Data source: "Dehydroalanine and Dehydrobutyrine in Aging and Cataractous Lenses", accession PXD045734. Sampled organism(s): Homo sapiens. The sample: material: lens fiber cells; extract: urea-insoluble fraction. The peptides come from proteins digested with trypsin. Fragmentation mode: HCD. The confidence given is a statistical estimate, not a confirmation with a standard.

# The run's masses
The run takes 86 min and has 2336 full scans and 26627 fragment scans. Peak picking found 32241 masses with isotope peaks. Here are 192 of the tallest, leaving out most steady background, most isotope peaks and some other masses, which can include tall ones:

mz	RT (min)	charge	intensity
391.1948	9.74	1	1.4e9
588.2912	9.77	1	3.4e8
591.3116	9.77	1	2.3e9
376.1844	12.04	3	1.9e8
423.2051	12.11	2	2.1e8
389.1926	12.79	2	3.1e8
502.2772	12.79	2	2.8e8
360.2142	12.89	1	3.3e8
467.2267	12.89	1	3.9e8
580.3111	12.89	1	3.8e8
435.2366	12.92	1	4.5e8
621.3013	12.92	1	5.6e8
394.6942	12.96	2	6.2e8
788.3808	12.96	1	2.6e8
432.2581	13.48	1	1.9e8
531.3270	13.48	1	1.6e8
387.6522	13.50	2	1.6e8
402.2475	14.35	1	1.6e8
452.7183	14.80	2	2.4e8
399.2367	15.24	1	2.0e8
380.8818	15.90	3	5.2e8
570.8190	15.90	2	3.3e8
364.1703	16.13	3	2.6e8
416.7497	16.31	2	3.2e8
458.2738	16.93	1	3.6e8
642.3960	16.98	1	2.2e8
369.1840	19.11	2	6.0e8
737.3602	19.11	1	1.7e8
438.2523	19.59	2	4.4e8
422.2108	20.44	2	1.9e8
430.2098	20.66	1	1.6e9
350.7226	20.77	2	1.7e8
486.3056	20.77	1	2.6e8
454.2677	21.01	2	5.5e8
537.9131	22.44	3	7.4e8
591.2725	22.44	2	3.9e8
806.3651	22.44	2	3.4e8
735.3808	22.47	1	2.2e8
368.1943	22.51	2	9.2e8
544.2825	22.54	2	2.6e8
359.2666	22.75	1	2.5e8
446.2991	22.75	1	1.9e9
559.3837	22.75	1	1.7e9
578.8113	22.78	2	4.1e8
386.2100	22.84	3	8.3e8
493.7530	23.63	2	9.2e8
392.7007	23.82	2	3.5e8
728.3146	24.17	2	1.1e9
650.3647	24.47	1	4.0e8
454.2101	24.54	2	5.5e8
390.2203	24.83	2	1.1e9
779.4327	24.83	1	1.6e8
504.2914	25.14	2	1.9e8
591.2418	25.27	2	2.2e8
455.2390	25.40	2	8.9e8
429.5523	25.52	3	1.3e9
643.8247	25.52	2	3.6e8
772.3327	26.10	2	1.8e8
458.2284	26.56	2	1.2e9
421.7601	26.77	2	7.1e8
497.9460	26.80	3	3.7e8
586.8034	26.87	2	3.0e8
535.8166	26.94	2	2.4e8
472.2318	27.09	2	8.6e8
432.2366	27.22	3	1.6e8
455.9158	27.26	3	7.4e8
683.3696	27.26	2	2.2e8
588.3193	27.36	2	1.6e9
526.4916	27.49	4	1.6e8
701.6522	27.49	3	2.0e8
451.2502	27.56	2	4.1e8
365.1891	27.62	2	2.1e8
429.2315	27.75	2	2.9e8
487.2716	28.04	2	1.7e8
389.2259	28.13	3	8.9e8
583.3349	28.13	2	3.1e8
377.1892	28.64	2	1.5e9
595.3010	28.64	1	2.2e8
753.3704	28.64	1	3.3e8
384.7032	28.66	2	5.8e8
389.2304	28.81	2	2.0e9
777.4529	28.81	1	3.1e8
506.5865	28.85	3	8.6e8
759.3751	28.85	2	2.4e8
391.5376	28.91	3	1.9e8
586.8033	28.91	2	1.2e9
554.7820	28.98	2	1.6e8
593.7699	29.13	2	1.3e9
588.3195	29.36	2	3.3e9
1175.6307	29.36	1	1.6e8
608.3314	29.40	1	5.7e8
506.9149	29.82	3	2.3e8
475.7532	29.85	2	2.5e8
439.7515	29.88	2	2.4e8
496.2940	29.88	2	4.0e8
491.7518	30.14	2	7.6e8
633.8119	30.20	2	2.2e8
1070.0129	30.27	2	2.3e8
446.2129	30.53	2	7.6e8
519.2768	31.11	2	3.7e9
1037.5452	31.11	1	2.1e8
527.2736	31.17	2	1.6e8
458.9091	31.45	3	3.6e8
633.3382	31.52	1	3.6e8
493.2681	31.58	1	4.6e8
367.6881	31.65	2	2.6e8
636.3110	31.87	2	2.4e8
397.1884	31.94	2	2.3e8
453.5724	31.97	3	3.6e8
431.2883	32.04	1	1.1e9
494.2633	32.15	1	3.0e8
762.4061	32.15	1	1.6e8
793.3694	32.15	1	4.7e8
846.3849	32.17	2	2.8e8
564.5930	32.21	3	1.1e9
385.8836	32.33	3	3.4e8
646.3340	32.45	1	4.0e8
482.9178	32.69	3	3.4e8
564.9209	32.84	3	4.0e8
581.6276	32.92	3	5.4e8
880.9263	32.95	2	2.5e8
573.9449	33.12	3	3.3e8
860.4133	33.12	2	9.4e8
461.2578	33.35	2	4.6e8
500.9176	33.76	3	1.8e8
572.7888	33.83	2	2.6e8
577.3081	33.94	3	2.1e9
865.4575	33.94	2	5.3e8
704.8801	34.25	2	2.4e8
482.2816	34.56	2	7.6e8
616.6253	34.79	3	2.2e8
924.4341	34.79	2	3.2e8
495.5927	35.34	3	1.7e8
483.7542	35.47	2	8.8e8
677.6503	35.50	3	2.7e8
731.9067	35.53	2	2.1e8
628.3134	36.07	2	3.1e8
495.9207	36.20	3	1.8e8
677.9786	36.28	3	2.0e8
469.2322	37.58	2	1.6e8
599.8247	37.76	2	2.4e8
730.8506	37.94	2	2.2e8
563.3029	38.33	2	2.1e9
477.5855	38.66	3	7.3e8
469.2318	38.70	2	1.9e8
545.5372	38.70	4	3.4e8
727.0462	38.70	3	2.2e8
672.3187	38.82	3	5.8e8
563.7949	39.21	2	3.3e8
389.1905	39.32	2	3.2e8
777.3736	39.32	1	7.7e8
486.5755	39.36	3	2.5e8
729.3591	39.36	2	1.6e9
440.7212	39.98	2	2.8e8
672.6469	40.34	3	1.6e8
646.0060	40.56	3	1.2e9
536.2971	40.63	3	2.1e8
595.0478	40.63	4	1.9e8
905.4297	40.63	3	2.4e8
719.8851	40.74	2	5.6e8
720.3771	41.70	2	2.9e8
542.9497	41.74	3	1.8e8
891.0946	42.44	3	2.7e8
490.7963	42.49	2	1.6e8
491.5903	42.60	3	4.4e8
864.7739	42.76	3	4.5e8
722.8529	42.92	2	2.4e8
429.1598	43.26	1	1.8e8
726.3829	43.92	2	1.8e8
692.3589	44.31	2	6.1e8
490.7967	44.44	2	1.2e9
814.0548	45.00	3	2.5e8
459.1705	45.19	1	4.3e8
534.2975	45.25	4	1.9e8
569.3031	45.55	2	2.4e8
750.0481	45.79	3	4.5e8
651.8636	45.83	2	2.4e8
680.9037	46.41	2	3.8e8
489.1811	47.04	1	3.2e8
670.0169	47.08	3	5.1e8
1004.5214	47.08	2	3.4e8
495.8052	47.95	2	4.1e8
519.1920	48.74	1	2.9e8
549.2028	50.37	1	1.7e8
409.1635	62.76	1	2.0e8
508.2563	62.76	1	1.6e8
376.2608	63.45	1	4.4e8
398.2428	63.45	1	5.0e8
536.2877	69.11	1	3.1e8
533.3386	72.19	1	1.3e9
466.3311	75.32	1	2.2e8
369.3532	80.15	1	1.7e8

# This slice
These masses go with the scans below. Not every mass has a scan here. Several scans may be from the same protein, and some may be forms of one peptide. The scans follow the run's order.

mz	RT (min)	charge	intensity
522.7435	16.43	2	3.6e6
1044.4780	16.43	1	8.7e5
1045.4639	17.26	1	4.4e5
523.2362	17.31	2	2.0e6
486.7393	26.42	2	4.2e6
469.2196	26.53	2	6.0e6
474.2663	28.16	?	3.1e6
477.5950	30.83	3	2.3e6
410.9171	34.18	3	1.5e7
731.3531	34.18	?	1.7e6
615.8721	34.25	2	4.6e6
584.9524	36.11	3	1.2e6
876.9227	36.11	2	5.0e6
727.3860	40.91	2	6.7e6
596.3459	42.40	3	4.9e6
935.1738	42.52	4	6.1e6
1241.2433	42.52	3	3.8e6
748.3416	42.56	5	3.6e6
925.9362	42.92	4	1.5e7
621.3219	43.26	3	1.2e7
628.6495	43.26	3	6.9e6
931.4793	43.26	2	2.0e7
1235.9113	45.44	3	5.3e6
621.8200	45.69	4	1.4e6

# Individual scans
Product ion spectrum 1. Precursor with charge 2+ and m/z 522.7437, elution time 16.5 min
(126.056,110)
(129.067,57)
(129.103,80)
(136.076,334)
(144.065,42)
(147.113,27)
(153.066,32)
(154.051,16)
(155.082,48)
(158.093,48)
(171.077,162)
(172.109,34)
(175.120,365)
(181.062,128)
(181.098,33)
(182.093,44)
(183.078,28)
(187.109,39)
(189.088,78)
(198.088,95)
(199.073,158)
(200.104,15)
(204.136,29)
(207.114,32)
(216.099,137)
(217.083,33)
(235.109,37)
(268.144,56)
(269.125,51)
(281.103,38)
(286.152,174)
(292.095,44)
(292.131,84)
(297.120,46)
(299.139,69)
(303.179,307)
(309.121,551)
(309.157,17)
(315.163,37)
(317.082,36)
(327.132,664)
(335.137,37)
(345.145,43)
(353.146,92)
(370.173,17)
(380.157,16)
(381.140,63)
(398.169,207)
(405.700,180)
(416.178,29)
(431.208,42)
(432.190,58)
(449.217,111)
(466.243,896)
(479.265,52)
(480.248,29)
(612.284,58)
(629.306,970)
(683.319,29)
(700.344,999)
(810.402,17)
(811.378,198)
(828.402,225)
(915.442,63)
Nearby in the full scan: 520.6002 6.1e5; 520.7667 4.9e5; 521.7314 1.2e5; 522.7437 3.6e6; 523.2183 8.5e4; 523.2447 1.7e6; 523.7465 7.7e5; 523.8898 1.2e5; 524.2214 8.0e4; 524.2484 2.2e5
What each peak is: 136.076 Y immonium, 158.093 y1-NH3, 172.109 int QA-CO, 175.120 y1, 189.088 a2, 198.088 int SQ-H2O, 199.073 b2-H2O, 200.104 int QA, 207.114 int AY-CO, 216.099 int SQ, 217.083 b2, 235.109 int AY, 286.152 y2-NH3, 292.131 int YQ, 303.179 y2, 327.132 b3-H2O, 345.145 b3, 398.169 b4-H2O, 416.178 b4, 449.217 y3-NH3, 466.243 y3, 612.284 y4-NH3, 629.306 y4, 683.319 y5-NH3, 700.344 y5, 811.378 y6-NH3, 828.402 y6, 915.442 y7
Potential peptides: {"ESQAYYQR": "99%"}
From: Major prion protein (PRNP, P04156)

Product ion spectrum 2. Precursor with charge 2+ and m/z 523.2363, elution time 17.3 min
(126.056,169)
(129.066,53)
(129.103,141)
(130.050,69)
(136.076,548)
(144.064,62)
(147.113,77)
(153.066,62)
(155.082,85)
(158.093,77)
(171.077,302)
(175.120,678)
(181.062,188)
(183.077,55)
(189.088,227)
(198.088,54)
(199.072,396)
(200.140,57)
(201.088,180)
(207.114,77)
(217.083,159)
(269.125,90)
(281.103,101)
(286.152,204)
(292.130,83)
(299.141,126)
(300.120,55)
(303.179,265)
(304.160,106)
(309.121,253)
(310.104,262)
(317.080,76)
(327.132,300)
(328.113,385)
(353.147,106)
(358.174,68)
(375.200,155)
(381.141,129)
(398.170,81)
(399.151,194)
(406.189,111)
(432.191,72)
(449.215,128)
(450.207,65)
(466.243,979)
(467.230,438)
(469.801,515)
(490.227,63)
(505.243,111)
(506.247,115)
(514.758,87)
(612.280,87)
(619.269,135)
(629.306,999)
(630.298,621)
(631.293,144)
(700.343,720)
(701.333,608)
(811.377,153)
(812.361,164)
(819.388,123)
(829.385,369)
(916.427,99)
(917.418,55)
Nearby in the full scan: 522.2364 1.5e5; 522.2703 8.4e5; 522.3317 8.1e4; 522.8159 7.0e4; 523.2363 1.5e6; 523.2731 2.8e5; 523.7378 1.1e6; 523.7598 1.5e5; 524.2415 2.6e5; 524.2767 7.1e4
Against scan 1, this peptide measures about 0.99 Da heavier. Shared peaks include scan 1's b2, y1, y2, y3, y4 and y5. Moved by the same mass: that scan's y6 to 829.385, y7 to 916.427.
What each peak is: 136.076 Y immonium, 158.093 y1-NH3, 175.120 y1, 189.088 a2, 199.072 b2-H2O, 201.088 int Q[Deamidated]A, 217.083 b2, 286.152 y2-NH3, 292.130 int YQ, 303.179 y2, 328.113 b3-H2O, 398.170 int AYY, 399.151 b4-H2O, 449.215 y3-NH3, 466.243 y3, 612.280 y4-NH3, 629.306 y4, 700.343 y5, 812.361 y6-NH3, 829.385 y6, 916.427 y7
Potential peptides: {"ESQ[Deamidated]AYYQR": "90%"}
From: Major prion protein (PRNP, P04156)

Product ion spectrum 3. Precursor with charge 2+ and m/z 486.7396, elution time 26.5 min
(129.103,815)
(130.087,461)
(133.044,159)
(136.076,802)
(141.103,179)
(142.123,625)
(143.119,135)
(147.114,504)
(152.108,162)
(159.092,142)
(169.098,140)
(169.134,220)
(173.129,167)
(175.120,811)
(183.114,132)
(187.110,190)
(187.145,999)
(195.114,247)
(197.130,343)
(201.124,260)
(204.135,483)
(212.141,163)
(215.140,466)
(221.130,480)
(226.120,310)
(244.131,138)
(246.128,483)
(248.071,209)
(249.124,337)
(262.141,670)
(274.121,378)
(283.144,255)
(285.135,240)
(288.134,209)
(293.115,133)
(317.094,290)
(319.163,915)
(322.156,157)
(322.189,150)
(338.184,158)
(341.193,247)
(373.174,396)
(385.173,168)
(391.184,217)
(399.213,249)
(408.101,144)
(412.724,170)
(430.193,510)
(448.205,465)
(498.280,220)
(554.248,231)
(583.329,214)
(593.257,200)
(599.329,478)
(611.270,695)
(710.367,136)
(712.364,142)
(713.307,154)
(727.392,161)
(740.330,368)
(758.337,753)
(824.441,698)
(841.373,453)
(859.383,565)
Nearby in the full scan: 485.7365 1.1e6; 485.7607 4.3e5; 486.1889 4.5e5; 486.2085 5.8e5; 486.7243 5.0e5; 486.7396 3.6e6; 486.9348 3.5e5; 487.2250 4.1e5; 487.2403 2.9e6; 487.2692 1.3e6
What each peak is: 129.103 y1-H2O, 130.087 y1-NH3, 136.076 Y immonium, 147.114 y1, 187.145 a2, 197.130 b2-H2O, 215.140 b2, 244.131 y2-H2O, 262.141 y2, 430.193 y6 2+, 448.205 y3, 593.257 y4-H2O, 611.270 y4, 740.330 y5-H2O, 758.337 y5, 841.373 y6-H2O, 859.383 y6
Potential peptides: {"ITFYE[Carbamidomethyl]DK": "45%", "ITFYED[Carbamidomethyl]K": "10%", "none of these": "45%"}
From: Gamma-crystallin S (CRYGS, P22914), if the peptide is right

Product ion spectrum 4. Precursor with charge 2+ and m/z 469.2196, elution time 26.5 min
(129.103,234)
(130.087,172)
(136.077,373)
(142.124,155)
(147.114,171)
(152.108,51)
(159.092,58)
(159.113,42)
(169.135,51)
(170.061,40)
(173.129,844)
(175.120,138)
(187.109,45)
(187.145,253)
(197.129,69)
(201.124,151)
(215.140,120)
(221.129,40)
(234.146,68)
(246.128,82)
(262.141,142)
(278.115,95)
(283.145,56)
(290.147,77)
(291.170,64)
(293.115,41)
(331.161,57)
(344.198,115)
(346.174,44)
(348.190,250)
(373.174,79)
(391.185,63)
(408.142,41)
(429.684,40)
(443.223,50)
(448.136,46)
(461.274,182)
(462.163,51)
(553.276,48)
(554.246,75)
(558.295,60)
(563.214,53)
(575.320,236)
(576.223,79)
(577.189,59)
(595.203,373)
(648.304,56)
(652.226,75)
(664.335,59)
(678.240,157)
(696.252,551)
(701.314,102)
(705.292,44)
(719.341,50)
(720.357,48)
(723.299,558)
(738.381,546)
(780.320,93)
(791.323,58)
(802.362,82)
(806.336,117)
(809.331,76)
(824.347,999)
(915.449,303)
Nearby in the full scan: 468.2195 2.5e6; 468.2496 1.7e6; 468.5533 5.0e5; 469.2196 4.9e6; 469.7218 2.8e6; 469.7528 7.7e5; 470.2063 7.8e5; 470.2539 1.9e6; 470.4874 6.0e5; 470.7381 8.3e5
What each peak is: no assignments
Potential peptides: not identified

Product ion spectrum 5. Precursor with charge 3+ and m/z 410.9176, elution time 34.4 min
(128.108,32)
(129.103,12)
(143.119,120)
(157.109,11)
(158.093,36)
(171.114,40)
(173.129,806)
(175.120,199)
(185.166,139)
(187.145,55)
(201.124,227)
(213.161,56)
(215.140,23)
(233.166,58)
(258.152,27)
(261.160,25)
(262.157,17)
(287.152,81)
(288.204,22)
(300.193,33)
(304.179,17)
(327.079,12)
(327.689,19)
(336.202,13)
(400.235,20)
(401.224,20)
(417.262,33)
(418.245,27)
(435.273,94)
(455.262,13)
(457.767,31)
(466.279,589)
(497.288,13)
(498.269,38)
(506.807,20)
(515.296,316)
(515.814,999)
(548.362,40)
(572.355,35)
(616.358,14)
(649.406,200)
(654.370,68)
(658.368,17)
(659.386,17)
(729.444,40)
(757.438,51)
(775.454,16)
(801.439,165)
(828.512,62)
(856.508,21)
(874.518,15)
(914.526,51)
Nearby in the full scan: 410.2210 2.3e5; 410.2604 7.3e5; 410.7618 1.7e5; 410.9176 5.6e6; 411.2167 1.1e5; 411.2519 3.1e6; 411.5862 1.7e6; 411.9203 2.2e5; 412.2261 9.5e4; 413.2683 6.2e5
What each peak is: 157.109 y1-H2O, 158.093 y1-NH3, 173.129 a2, 175.120 y1, 185.166 int LV-CO, 201.124 b2, 213.161 int LV, 233.166 int LF-CO, 258.152 y5 2+, 261.160 int LF, 300.193 b3, 304.179 int FR, 327.689 y6-NH3 2+, 336.202 y6 2+, 400.235 y4-H2O, 401.224 y7-NH3 2+, 417.262 int LFR, 418.245 y4, 457.767 y8-NH3 2+, 466.279 y8 2+, 497.288 y5-H2O, 498.269 y5-NH3, 506.807 y9-H2O 2+, 515.296 y5, 515.814 y9 2+, 572.355 y10 2+, 654.370 y6-NH3, 801.439 y7-NH3, 914.526 y8-NH3
Potential peptides: {"SLVLFRPGSVR": "99%"}
From: Limbic system-associated membrane protein (LSAMP, Q13449)

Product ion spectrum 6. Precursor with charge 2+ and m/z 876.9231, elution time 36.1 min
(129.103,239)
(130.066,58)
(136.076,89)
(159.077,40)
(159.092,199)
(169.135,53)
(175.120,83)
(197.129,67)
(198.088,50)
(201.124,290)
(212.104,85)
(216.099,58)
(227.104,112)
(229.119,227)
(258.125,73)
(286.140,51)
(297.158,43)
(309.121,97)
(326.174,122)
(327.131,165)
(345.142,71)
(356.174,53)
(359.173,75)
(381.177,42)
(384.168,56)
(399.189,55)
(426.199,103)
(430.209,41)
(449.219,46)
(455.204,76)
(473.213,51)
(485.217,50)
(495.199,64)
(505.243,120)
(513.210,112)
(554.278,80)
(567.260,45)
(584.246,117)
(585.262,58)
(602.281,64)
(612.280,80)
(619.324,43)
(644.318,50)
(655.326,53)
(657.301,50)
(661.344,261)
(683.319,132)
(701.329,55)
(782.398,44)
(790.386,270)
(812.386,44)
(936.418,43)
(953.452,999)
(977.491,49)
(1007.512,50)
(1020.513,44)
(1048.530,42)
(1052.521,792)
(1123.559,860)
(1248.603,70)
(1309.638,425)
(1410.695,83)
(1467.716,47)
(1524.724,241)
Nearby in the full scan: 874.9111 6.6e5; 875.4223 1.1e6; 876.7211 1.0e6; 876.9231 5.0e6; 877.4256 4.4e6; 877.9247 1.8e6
What each peak is: 136.076 Y immonium, 159.077 int GT, 159.092 W immonium, 198.088 int GGT-H2O, 201.124 a2, 212.104 int PN, 216.099 int GGT, 229.119 b2, 258.125 int WA, 286.140 b3, 345.142 int EGGT, 359.173 int TWA, 426.199 b5-H2O, 430.209 int PNFA, 449.219 int YER, 505.243 y5, 612.280 b6-H2O, 644.318 y6-NH3, 655.326 y11 2+, 661.344 y6, 683.319 b7-H2O, 701.329 b7, 790.386 y7, 936.418 y8-NH3, 953.452 y8, 1052.521 y9, 1123.559 y10, 1248.603 b11, 1309.638 y11, 1410.695 y12, 1467.716 y13, 1524.724 y14
Potential peptides: {"VEGGTWAVYERPNFAG": "99%"}
From: Gamma-crystallin S (CRYGS, P22914)

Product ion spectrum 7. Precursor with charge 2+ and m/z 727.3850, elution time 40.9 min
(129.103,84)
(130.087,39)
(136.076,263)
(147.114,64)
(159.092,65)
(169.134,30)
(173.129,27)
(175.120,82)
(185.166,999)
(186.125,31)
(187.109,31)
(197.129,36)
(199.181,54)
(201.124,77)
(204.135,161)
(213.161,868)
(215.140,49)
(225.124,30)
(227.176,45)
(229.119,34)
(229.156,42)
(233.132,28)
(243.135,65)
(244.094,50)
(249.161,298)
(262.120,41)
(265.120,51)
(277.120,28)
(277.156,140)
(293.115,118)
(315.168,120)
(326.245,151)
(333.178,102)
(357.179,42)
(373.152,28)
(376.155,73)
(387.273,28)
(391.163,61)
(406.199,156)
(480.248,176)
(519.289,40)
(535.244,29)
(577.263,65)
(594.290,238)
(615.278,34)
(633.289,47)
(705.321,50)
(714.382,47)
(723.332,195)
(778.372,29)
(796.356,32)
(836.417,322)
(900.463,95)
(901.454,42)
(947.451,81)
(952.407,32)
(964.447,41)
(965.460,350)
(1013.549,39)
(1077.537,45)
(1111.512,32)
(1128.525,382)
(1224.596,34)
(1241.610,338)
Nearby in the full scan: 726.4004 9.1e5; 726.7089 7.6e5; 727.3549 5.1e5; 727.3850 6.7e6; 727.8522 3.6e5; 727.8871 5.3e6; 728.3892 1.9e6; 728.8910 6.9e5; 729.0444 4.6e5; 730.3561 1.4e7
What each peak is: 129.103 y1-H2O, 130.087 y1-NH3, 136.076 Y immonium, 147.114 y1, 185.166 a2, 186.125 y2-H2O, 187.109 y2-NH3, 199.181 int IL-CO, 204.135 y2, 213.161 b2, 215.140 int EL-CO, 225.124 int EL-H2O, 227.176 int IL, 243.135 int EL, 244.094 int EN, 249.161 int LY-CO, 262.120 int NF, 265.120 int YE-CO, 277.120 int FQ[Deamidated], 277.156 int LY, 293.115 int YE, 315.168 y3-H2O, 326.245 b3, 333.178 y3, 357.179 int LEN, 373.152 int ENF-H2O, 391.163 int ENF, 406.199 int LYE, 480.248 y4, 535.244 int YELE, 577.263 y5-NH3, 594.290 y5, 705.321 y6-H2O, 723.332 y6, 836.417 y7, 947.451 y8-H2O, 965.460 y8, 1128.525 y9, 1241.610 y10
Potential peptides: {"VILYELENFQ[Deamidated]GK": "99%"}
From: Beta-crystallin B3 (CRYBB3, P26998)

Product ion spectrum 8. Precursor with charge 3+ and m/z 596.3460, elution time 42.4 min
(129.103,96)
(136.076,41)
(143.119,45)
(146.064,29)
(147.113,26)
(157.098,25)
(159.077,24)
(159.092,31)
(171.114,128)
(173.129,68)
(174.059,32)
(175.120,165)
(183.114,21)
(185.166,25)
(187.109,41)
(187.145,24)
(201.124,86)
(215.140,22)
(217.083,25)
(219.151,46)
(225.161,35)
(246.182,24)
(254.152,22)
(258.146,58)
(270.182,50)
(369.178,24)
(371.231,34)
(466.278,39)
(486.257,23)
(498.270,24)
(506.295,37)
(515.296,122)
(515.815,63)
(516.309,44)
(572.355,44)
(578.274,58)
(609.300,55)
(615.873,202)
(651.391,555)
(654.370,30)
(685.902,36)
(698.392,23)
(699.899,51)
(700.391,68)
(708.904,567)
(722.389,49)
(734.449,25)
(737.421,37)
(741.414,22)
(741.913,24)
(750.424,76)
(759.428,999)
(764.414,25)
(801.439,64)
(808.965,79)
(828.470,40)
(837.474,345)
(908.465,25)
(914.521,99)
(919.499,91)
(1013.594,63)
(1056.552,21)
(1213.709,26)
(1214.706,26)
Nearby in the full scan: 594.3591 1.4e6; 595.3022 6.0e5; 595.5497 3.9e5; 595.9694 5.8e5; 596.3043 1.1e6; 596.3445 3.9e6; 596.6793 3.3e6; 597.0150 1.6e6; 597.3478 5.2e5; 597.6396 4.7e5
Against scan 5, the neutral mass is about 556.29 Da heavier. The peaks in common include scan 5's y1, y5, y8 2+, y9 2+ and y10 2+.
What each peak is: 129.103 int GV-CO, 143.119 a2, 157.098 int GV, 159.077 int AS, 171.114 b2, 173.129 int VT-CO, 175.120 y1, 183.114 int VT-H2O, 187.109 int SV, 201.124 int VT, 217.083 int TN[Deamidated], 258.146 int GVT, 270.182 b3, 371.231 b4, 466.278 y8 2+, 486.257 b5, 498.270 y5-NH3, 515.296 y5, 515.815 y9 2+, 572.355 y10 2+, 615.873 y11 2+, 651.391 y12 2+, 654.370 y6-NH3, 699.899 y13-H2O 2+, 700.391 y13-NH3 2+, 708.904 y13 2+, 750.424 y14-H2O 2+, 759.428 y14 2+, 801.439 y7-NH3, 808.965 y15 2+, 828.470 y16-H2O 2+, 837.474 y16 2+, 914.521 y8-NH3, 1013.594 y9-NH3, 1213.709 y11-NH3, 1214.706 y11-NH3 13C
Potential peptides: {"LGVTN[Deamidated]ASLVLFRPGSVR": "99%"}
From: Limbic system-associated membrane protein (LSAMP, Q13449)

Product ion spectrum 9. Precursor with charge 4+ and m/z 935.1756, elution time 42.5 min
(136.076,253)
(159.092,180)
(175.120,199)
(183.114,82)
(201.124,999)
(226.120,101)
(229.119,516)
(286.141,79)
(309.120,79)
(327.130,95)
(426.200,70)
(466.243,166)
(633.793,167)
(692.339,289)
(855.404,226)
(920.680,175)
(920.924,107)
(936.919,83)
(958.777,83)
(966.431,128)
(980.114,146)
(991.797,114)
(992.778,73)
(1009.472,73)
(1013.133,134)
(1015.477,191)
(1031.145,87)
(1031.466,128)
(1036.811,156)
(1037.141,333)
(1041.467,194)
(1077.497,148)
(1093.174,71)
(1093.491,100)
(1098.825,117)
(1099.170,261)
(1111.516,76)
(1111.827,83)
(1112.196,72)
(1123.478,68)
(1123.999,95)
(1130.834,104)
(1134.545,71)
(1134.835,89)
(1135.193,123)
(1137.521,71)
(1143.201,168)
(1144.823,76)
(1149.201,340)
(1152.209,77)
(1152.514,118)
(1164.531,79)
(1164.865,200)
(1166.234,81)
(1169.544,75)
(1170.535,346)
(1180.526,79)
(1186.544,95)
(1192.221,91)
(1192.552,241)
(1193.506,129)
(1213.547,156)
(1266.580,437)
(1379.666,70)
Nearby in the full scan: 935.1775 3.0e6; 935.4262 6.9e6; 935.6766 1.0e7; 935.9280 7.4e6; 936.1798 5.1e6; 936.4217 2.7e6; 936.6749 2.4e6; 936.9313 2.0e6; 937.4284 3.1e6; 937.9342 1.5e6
What each peak is: 136.076 Y immonium, 159.092 W immonium, 175.120 y1, 201.124 a2, 226.120 int PQ, 229.119 b2, 286.141 b3, 426.200 b5-H2O, 466.243 y3, 633.793 y10 2+, 692.339 y5, 855.404 y6, 966.431 y7-H2O, 980.114 y23 3+, 1013.133 y24 3+, 1036.811 y25 3+, 1037.141 y25 3+ 13C, 1041.467 y8, 1098.825 y26 3+, 1123.478 b19 2+, 1152.514 y9-NH3, 1170.535 y29 3+, 1213.547 y30 3+, 1266.580 y10, 1379.666 y11
Potential peptides: {"VEGGTWAVYERPNFAGYM[Oxidation]YILPQGEYPEYQR and a calcium ion in place of two protons (+37.947 Da), position not fixed by the fragments": "65%", "VEGGTWAVYERP[Oxidation]NFAGYMYILPQGEYPEYQR plus a calcium ion in place of two protons (+37.947 Da), site not determined": "15%", "VEGGTW[Oxidation]AVYERPNFAGYMYILPQGEYPEYQR and a calcium ion in place of two protons (+37.947 Da), position not fixed by the fragments": "10%"}
From: Gamma-crystallin S (CRYGS, P22914)

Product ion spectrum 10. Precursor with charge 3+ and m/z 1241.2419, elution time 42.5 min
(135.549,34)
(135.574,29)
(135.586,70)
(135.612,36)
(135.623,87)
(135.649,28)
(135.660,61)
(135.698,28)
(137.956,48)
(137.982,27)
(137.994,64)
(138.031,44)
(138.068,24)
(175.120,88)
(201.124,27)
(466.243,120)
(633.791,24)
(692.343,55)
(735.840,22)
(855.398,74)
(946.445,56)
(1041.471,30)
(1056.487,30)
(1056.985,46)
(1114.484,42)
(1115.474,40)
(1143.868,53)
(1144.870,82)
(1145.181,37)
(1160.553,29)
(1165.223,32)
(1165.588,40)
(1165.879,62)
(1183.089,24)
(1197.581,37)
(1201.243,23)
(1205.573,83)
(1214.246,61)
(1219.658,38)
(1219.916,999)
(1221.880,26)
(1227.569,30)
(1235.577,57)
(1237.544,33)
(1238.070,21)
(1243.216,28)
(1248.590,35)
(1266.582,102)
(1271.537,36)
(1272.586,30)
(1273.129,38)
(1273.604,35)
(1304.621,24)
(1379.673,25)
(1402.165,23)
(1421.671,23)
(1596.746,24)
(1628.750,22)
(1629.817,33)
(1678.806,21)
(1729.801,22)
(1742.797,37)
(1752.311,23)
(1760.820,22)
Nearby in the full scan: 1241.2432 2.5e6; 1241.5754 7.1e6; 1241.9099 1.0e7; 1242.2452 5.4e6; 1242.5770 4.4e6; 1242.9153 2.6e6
What each peak is: 175.120 y1, 466.243 y3, 633.791 y10 2+, 692.343 y5, 855.398 y6, 1041.471 y8, 1114.484 b10, 1115.474 b19 2+, 1219.916 p-CH4SO 3+, 1235.577 p-NH3 3+, 1266.582 y10, 1304.621 y21 2+, 1379.673 y11, 1628.750 b14
Potential peptides: {"VEGGTWAVYERPNFAGYM[Oxidation]YILPQGEYPEYQR with a sodium ion in place of a proton (+21.982 Da); the site is not settled": "40%", "none of these": "60%"}
From: Gamma-crystallin S (CRYGS, P22914), if the peptide is right

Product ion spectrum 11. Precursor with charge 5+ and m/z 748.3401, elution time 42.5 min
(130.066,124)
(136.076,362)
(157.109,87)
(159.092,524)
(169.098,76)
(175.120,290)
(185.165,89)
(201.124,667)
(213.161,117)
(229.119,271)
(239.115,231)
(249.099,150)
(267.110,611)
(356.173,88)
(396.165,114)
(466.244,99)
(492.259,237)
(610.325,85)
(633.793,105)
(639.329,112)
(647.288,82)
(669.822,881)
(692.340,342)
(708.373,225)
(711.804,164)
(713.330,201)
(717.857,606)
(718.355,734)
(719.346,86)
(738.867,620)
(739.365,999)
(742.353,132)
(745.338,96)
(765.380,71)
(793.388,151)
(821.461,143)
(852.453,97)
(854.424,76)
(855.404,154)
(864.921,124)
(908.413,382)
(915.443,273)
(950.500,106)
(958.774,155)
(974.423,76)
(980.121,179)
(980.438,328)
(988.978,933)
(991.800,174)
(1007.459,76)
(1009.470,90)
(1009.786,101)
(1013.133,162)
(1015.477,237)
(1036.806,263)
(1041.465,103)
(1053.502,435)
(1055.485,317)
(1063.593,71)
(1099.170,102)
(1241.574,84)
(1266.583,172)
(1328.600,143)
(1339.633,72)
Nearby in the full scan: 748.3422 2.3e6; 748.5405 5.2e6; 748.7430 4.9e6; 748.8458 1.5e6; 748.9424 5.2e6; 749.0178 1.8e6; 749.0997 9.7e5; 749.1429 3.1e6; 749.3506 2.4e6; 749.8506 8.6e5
What each peak is: 136.076 Y immonium, 157.109 y1-H2O, 159.092 W immonium, 175.120 y1, 201.124 a2, 229.119 b2, 466.244 y3, 633.793 y10 2+, 692.340 y5, 855.404 y6, 1013.133 y24 3+, 1036.806 y25 3+, 1041.465 y8, 1266.583 y10
Potential peptides: {"VEGGTWAVYERPNFAGYM[Oxidation]YILPQGEYPEYQR and a calcium ion in place of two protons (+37.947 Da), position not fixed by the fragments": "30%", "VEGGTWAVYERP[Oxidation]NFAGYMYILPQGEYPEYQR with a calcium ion in place of two protons (+37.947 Da) (unlocalised)": "5%", "none of these": "65%"}
From: Gamma-crystallin S (CRYGS, P22914), if the peptide is right

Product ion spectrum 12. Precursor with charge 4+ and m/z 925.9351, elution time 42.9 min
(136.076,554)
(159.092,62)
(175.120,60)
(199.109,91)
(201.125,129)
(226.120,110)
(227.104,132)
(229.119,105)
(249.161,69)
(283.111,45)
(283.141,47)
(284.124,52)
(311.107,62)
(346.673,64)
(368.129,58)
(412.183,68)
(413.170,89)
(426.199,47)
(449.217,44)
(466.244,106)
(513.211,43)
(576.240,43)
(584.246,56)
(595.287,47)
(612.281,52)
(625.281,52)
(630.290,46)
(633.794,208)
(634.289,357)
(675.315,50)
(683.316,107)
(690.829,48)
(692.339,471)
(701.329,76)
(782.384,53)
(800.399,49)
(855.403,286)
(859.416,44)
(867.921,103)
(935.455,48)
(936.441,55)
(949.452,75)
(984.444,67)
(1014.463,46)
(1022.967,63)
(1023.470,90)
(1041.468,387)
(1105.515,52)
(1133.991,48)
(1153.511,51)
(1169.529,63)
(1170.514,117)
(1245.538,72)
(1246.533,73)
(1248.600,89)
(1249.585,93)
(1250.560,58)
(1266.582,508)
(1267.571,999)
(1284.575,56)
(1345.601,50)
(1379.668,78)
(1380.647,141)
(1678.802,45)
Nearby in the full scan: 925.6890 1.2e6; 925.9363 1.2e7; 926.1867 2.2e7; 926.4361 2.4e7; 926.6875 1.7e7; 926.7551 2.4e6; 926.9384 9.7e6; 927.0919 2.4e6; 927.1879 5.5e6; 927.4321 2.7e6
Relative to scan 6, the neutral mass is about 1947.88 Da heavier. Recurring here: that scan's b2, b7 and b11.
What each peak is: 136.076 Y immonium, 159.092 W immonium, 175.120 y1, 199.109 int PQ[Deamidated]-CO, 201.125 a2, 227.104 int PQ[Deamidated], 229.119 b2, 283.111 int YM[Oxidation]-CO, 284.124 int PQ[Deamidated]G, 311.107 int YM[Oxidation], 346.673 y5 2+, 368.129 int GYM[Oxidation], 413.170 int PQ[Deamidated]GE, 426.199 b5-H2O, 449.217 y3-NH3, 466.244 y3, 595.287 y4, 612.281 b6-H2O, 625.281 y10-H2O 2+, 630.290 b6, 634.289 y10 2+, 675.315 y5-NH3, 683.316 b7-H2O, 690.829 y11 2+, 692.339 y5, 701.329 b7, 782.384 b8-H2O, 800.399 b8, 855.403 y6, 859.416 b16-NH3 2+, 867.921 b16 2+, 949.452 b17 2+, 984.444 y7, 1014.463 b18-NH3 2+, 1022.967 b18 2+, 1023.470 b18 2+ 13C, 1041.468 y8, 1169.529 y19-H2O 2+, 1170.514 y9, 1248.600 b11, 1267.571 y10, 1380.647 y11
Potential peptides: {"VEGGTWAVYERPNFAGYM[Oxidation]YILPQ[Deamidated]GEYPEYQR": "90%"}
From: Gamma-crystallin S (CRYGS, P22914)

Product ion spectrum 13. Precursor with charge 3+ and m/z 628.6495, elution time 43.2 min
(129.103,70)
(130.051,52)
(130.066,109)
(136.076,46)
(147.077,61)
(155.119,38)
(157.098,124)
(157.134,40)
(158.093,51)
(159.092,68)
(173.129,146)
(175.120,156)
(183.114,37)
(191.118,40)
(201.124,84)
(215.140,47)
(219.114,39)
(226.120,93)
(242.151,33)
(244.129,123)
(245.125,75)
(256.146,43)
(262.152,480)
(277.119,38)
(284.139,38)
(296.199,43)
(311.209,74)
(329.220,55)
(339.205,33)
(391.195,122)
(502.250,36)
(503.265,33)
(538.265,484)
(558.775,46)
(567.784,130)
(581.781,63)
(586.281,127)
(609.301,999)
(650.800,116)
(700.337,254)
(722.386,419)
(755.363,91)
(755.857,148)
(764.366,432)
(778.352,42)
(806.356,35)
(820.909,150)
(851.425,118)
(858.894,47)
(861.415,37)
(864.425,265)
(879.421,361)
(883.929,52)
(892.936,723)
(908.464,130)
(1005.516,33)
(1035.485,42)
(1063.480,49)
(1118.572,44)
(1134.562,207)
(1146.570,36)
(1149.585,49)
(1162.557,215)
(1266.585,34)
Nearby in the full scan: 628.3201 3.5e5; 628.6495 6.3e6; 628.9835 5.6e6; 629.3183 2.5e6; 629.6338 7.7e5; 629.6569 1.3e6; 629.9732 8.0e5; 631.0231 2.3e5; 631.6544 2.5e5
What each peak is: 129.103 a2, 157.098 b2, 158.093 y1-NH3, 159.092 W immonium, 173.129 int SI-CO, 175.120 y1, 183.114 int SI-H2O, 191.118 int AF-CO, 201.124 int SI, 219.114 int AF, 226.120 b3-H2O, 242.151 int IQ, 244.129 b3, 245.125 y2-NH3, 256.146 int PW-CO, 262.152 y2, 277.119 int FE, 284.139 int PW, 339.205 b4-H2O, 391.195 y3, 503.265 y8 2+, 538.265 y4, 609.301 y5, 650.800 y11 2+, 700.337 y12 2+, 722.386 y6, 755.363 y13-H2O 2+, 755.857 y13-NH3 2+, 764.366 y13 2+, 820.909 y14 2+, 851.425 a9, 861.415 b9-H2O, 864.425 y15 2+, 879.421 b9, 883.929 y16-H2O 2+, 892.936 y16 2+, 908.464 y7, 1005.516 y8, 1134.562 a11, 1162.557 b11
Potential peptides: {"VGSIQVESGPWLAFESR with a sodium ion in place of a proton (+21.982 Da); the site is not settled": "90%"}
From: Beta-crystallin B3 (CRYBB3, P26998)

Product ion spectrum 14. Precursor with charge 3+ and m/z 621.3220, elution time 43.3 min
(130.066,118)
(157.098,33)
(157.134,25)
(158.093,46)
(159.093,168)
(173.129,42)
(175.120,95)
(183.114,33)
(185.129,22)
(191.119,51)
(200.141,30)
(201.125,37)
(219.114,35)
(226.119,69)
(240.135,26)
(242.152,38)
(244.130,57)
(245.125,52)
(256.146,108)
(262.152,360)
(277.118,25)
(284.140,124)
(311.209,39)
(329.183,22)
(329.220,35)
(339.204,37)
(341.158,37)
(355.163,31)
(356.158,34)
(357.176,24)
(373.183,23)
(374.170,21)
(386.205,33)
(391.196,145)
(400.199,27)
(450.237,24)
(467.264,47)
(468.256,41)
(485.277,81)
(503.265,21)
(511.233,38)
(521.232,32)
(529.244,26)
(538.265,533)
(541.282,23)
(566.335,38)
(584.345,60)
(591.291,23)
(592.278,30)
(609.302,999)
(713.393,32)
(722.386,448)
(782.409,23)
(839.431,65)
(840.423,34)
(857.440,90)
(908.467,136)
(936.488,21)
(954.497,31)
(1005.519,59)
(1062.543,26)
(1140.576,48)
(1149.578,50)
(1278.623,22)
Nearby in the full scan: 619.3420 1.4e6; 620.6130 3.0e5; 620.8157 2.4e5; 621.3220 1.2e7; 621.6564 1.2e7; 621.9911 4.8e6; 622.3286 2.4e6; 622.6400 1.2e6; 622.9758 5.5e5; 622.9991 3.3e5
Against scan 13, this peptide measures about 21.98 Da lighter. Recurring here: scan 13's y2, y3, y4, y5, y6, y7, y8 and y8 2+. Moved by the same mass: scan 13's b9 to 857.440, b11 to 1140.576.
What each peak is: 157.098 b2, 157.134 int LA-CO, 158.093 y1-NH3, 159.093 W immonium, 173.129 int SI-CO, 175.120 y1, 183.114 int SI-H2O, 185.129 int LA, 191.119 int AF-CO, 201.125 int SI, 219.114 int AF, 226.119 b3-H2O, 242.152 int IQ, 244.130 b3, 245.125 y2-NH3, 256.146 int PW-CO, 262.152 y2, 277.118 int FE, 284.140 int PW, 329.183 int SIQ, 339.204 b4-H2O, 357.176 int QVE, 373.183 y3-H2O, 374.170 y3-NH3, 386.205 int GSIQ, 391.196 y3, 467.264 b5-H2O, 485.277 b5, 503.265 y8 2+, 521.232 y4-NH3, 538.265 y4, 566.335 b6-H2O, 584.345 b6, 591.291 y5-H2O, 592.278 y5-NH3, 609.302 y5, 713.393 b7, 722.386 y6, 782.409 b8-H2O, 839.431 b9-H2O, 840.423 b9-NH3, 857.440 b9, 908.467 y7, 936.488 b10-H2O, 954.497 b10, 1005.519 y8, 1062.543 y9, 1140.576 b11, 1149.578 y10, 1278.623 y11
Potential peptides: {"VGSIQVESGPWLAFESR": "99%"}
From: Beta-crystallin B3 (CRYBB3, P26998)

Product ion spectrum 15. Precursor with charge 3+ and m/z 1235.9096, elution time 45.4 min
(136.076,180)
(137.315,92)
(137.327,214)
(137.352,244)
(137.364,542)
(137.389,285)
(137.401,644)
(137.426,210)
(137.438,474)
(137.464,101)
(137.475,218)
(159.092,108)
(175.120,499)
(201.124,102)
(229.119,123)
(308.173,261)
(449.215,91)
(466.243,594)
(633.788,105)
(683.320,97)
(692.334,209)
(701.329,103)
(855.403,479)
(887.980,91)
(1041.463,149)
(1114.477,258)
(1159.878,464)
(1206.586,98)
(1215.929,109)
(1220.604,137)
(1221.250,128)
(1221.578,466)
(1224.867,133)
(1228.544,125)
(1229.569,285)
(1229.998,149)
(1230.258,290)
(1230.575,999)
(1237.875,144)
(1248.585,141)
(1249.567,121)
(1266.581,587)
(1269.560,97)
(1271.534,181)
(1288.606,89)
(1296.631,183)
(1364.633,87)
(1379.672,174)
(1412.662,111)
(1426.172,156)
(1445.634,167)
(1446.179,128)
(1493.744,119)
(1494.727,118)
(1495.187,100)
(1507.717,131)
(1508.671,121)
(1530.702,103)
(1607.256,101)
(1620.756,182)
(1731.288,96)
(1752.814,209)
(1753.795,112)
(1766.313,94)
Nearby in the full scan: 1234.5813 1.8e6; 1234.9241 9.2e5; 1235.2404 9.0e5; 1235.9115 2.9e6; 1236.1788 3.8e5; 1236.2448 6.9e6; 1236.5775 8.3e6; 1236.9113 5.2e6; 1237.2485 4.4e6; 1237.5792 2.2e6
What each peak is: no assignments
Potential peptides: no peptide assigned

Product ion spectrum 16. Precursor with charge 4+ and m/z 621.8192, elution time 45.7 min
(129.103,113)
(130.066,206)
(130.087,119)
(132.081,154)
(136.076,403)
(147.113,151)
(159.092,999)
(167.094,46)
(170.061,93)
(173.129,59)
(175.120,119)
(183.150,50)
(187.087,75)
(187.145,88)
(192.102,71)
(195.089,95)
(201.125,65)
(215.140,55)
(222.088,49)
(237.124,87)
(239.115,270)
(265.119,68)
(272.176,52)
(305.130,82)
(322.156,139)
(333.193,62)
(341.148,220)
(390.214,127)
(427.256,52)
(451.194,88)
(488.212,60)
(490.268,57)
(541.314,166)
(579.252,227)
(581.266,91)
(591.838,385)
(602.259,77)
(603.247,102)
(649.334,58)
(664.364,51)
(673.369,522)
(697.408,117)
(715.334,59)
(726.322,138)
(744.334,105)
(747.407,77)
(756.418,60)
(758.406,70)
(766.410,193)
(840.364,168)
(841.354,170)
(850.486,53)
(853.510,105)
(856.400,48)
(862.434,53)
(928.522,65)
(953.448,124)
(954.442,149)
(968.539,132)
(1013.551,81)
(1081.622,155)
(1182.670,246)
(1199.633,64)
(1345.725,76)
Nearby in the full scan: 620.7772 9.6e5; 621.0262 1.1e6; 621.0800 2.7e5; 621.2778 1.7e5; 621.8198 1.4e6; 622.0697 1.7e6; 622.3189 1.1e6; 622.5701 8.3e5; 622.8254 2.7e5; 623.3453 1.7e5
What each peak is: 129.103 y1-H2O, 130.087 y1-NH3, 136.076 Y immonium, 147.113 y1, 159.092 W immonium, 187.145 int TL-CO, 215.140 int TL, 237.124 int YT-CO, 239.115 b2, 265.119 int YT, 333.193 y2, 341.148 int PDQ, 390.214 y3, 427.256 y7 2+, 451.194 b4, 488.212 int PDQF, 541.314 y9 2+, 579.252 b5, 591.838 y10 2+, 602.259 int PDQFN, 664.364 y11-H2O 2+, 673.369 y11 2+, 697.408 y6, 726.322 b6, 766.410 y12 2+, 840.364 b7, 853.510 y7, 953.448 b8, 968.539 y8, 1081.622 y9, 1182.670 y10, 1345.725 y11
Potential peptides: {"THPDQFNLWYTLDRPPIGWK": "99%"}
From: NADH-cytochrome b5 reductase 2 (CYB5R2, Q6BCY4)

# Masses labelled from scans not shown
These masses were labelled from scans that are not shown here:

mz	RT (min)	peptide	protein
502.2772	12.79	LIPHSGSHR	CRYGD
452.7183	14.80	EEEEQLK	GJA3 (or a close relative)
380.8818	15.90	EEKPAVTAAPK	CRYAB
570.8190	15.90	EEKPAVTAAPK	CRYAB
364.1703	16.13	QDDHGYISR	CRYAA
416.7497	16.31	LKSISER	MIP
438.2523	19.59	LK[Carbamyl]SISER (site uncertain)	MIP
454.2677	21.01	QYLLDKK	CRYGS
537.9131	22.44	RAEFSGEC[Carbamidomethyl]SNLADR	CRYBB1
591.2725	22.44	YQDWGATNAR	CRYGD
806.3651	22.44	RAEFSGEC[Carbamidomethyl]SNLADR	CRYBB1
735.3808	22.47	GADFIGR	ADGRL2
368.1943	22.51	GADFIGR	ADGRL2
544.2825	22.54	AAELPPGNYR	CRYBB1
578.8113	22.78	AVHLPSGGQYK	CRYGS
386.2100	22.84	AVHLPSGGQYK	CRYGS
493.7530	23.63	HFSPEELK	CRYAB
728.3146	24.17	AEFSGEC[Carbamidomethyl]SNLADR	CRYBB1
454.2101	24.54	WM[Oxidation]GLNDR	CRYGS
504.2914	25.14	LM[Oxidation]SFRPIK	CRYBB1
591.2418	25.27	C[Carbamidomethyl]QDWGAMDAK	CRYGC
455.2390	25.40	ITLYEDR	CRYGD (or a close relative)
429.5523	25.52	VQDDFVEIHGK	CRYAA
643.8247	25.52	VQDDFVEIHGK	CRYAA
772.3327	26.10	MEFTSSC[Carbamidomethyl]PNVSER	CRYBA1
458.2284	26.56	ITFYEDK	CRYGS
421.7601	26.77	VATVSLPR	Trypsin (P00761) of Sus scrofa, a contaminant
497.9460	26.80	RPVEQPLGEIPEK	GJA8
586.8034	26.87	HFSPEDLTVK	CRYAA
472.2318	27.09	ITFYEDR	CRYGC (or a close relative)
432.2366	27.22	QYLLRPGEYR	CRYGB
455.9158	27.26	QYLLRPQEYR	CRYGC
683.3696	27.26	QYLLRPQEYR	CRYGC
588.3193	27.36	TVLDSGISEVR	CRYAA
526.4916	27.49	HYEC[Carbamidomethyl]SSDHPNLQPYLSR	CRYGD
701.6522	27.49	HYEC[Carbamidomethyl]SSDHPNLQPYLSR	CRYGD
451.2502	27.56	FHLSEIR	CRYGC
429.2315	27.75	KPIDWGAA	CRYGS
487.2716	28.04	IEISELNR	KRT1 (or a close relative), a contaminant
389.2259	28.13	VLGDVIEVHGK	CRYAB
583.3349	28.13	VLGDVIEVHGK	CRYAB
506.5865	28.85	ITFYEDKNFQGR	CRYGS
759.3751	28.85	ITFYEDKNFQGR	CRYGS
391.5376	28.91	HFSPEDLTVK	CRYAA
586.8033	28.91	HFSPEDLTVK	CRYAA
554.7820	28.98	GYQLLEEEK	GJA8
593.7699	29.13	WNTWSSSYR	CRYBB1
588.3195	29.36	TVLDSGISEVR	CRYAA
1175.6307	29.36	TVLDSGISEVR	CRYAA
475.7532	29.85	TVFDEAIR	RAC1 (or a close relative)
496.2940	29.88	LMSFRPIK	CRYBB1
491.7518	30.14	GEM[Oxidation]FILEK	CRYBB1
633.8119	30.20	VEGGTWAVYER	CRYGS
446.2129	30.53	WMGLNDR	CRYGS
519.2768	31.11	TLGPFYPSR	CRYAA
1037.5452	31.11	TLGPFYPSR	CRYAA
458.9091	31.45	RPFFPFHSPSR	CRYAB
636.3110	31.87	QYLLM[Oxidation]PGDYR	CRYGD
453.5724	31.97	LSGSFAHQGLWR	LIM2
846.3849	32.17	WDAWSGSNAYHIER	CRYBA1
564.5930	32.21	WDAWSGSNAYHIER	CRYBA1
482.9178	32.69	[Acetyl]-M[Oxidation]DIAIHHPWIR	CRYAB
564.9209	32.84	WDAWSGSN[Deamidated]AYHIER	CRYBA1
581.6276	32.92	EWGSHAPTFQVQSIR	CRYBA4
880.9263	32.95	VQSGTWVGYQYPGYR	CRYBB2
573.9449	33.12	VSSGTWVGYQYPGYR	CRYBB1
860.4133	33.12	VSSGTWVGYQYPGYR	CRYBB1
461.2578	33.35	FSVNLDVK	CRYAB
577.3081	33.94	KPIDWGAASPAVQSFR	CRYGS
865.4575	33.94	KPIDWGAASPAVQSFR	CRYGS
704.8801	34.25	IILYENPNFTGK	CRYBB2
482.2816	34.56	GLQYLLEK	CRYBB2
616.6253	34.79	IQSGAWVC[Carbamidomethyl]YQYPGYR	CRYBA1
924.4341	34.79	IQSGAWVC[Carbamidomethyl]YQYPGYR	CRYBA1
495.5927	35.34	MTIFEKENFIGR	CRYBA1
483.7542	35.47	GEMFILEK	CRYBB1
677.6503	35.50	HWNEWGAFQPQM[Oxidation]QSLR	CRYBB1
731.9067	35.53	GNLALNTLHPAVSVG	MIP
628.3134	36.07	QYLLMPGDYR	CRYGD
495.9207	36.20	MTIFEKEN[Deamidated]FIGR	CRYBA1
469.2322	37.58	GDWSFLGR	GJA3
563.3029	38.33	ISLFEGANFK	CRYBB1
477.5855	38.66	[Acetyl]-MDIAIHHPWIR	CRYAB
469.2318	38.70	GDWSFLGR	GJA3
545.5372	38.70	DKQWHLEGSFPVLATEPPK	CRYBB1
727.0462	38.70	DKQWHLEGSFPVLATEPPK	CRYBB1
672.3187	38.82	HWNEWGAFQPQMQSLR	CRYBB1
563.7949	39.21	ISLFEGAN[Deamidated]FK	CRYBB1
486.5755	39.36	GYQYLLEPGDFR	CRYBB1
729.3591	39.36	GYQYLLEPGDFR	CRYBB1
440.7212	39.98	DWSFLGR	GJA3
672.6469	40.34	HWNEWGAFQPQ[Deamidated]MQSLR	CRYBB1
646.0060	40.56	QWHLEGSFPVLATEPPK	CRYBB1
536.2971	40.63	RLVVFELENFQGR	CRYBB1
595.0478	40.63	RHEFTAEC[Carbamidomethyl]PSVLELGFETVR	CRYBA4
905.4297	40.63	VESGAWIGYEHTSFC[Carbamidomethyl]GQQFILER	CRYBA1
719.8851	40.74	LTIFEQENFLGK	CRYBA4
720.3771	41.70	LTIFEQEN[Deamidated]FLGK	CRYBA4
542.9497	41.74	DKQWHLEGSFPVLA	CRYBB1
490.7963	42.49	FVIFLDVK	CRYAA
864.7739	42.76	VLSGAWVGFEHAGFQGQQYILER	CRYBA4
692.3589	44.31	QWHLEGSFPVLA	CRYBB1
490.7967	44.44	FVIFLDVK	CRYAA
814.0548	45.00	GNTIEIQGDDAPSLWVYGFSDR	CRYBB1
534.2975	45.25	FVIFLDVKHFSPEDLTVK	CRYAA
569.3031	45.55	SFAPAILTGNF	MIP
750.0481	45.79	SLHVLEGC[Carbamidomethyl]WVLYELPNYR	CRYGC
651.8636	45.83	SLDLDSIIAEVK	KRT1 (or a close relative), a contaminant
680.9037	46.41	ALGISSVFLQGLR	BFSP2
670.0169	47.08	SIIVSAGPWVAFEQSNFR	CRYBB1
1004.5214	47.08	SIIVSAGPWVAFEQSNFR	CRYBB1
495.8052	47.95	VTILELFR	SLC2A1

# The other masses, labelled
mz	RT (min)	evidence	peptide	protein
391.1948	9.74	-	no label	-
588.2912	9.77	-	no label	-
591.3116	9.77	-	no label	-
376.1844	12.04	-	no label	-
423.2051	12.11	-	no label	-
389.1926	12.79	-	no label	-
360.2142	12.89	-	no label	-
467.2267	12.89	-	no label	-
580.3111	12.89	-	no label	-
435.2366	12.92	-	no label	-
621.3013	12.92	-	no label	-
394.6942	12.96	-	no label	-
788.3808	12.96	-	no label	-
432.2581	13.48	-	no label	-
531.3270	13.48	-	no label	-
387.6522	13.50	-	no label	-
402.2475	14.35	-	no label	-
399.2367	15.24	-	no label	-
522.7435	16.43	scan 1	ESQAYYQR	PRNP
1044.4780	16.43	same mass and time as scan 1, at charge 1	ESQAYYQR	PRNP
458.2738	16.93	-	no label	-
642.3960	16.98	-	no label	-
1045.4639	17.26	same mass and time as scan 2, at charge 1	ESQ[Deamidated]AYYQR	PRNP
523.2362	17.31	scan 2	ESQ[Deamidated]AYYQR	PRNP
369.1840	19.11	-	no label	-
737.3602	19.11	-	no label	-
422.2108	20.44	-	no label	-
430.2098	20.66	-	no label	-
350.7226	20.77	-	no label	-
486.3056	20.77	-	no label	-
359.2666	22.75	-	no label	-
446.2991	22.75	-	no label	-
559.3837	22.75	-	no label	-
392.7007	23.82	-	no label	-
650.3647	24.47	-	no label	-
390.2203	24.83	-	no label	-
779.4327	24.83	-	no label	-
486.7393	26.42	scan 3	ITFYE[Carbamidomethyl]DK (only a guess)	CRYGS, if the peptide is right
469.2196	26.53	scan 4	no label	-
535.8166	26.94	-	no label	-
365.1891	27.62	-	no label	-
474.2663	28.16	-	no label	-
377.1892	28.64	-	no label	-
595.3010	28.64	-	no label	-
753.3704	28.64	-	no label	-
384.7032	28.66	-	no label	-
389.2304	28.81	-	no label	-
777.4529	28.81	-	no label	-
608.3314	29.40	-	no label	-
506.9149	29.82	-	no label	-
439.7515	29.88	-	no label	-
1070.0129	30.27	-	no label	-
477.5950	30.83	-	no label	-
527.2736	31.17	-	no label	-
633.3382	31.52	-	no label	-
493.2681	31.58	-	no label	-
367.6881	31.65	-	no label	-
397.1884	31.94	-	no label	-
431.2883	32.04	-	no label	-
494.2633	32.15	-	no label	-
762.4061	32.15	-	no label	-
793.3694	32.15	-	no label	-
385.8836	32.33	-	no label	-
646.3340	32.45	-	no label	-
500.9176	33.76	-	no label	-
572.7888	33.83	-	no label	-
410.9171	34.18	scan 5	SLVLFRPGSVR	LSAMP
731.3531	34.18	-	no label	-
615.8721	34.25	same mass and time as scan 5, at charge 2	SLVLFRPGSVR	LSAMP
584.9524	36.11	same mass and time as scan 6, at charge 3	VEGGTWAVYERPNFAG	CRYGS
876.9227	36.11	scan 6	VEGGTWAVYERPNFAG	CRYGS
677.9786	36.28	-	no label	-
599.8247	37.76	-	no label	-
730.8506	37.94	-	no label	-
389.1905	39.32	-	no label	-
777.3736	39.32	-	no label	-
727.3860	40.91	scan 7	VILYELENFQ[Deamidated]GK	CRYBB3
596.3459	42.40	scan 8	LGVTN[Deamidated]ASLVLFRPGSVR	LSAMP
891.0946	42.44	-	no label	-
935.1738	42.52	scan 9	VEGGTWAVYERPNFAGYM[Oxidation]YILPQGEYPEYQR + a calcium ion in place of two protons (+37.947 Da) (site open) (site uncertain)	CRYGS
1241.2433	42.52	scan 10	VEGGTWAVYERPNFAGYM[Oxidation]YILPQGEYPEYQR with a sodium ion in place of a proton (+21.982 Da) (unlocalised) (only a guess)	CRYGS, if the peptide is right
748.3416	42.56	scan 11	VEGGTWAVYERPNFAGYM[Oxidation]YILPQGEYPEYQR + a calcium ion in place of two protons (+37.947 Da) (site open) (only a guess)	CRYGS, if the peptide is right
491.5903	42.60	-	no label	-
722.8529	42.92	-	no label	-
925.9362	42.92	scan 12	VEGGTWAVYERPNFAGYM[Oxidation]YILPQ[Deamidated]GEYPEYQR	CRYGS
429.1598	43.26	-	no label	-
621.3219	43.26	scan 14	VGSIQVESGPWLAFESR	CRYBB3
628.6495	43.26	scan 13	VGSIQVESGPWLAFESR + a sodium ion in place of a proton (+21.982 Da) (site open)	CRYBB3
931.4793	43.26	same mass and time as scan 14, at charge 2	VGSIQVESGPWLAFESR	CRYBB3
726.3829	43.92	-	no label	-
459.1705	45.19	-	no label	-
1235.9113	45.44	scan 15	no label	-
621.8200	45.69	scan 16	THPDQFNLWYTLDRPPIGWK	CYB5R2
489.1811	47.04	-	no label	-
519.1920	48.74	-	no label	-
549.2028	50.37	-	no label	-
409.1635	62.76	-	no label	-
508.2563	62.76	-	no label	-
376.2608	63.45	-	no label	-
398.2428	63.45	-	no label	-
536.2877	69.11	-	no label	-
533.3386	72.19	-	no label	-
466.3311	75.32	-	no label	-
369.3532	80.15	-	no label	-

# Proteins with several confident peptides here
- Scans 5 and 8: 2 peptides of Limbic system-associated membrane protein (LSAMP, Q13449). These scans cover residues 296-312 of its 338 residues.
- Scans 6, 9 and 12: 2 peptides of Gamma-crystallin S (CRYGS, P22914). These scans cover residues 42-72 of its 178 residues. Scans 3, 10 and 11 may belong here too.
- Scans 7, 13 and 14: 2 peptides of Beta-crystallin B3 (CRYBB3, P26998). These scans cover residues 26-37 and 56-72 of its 211 residues.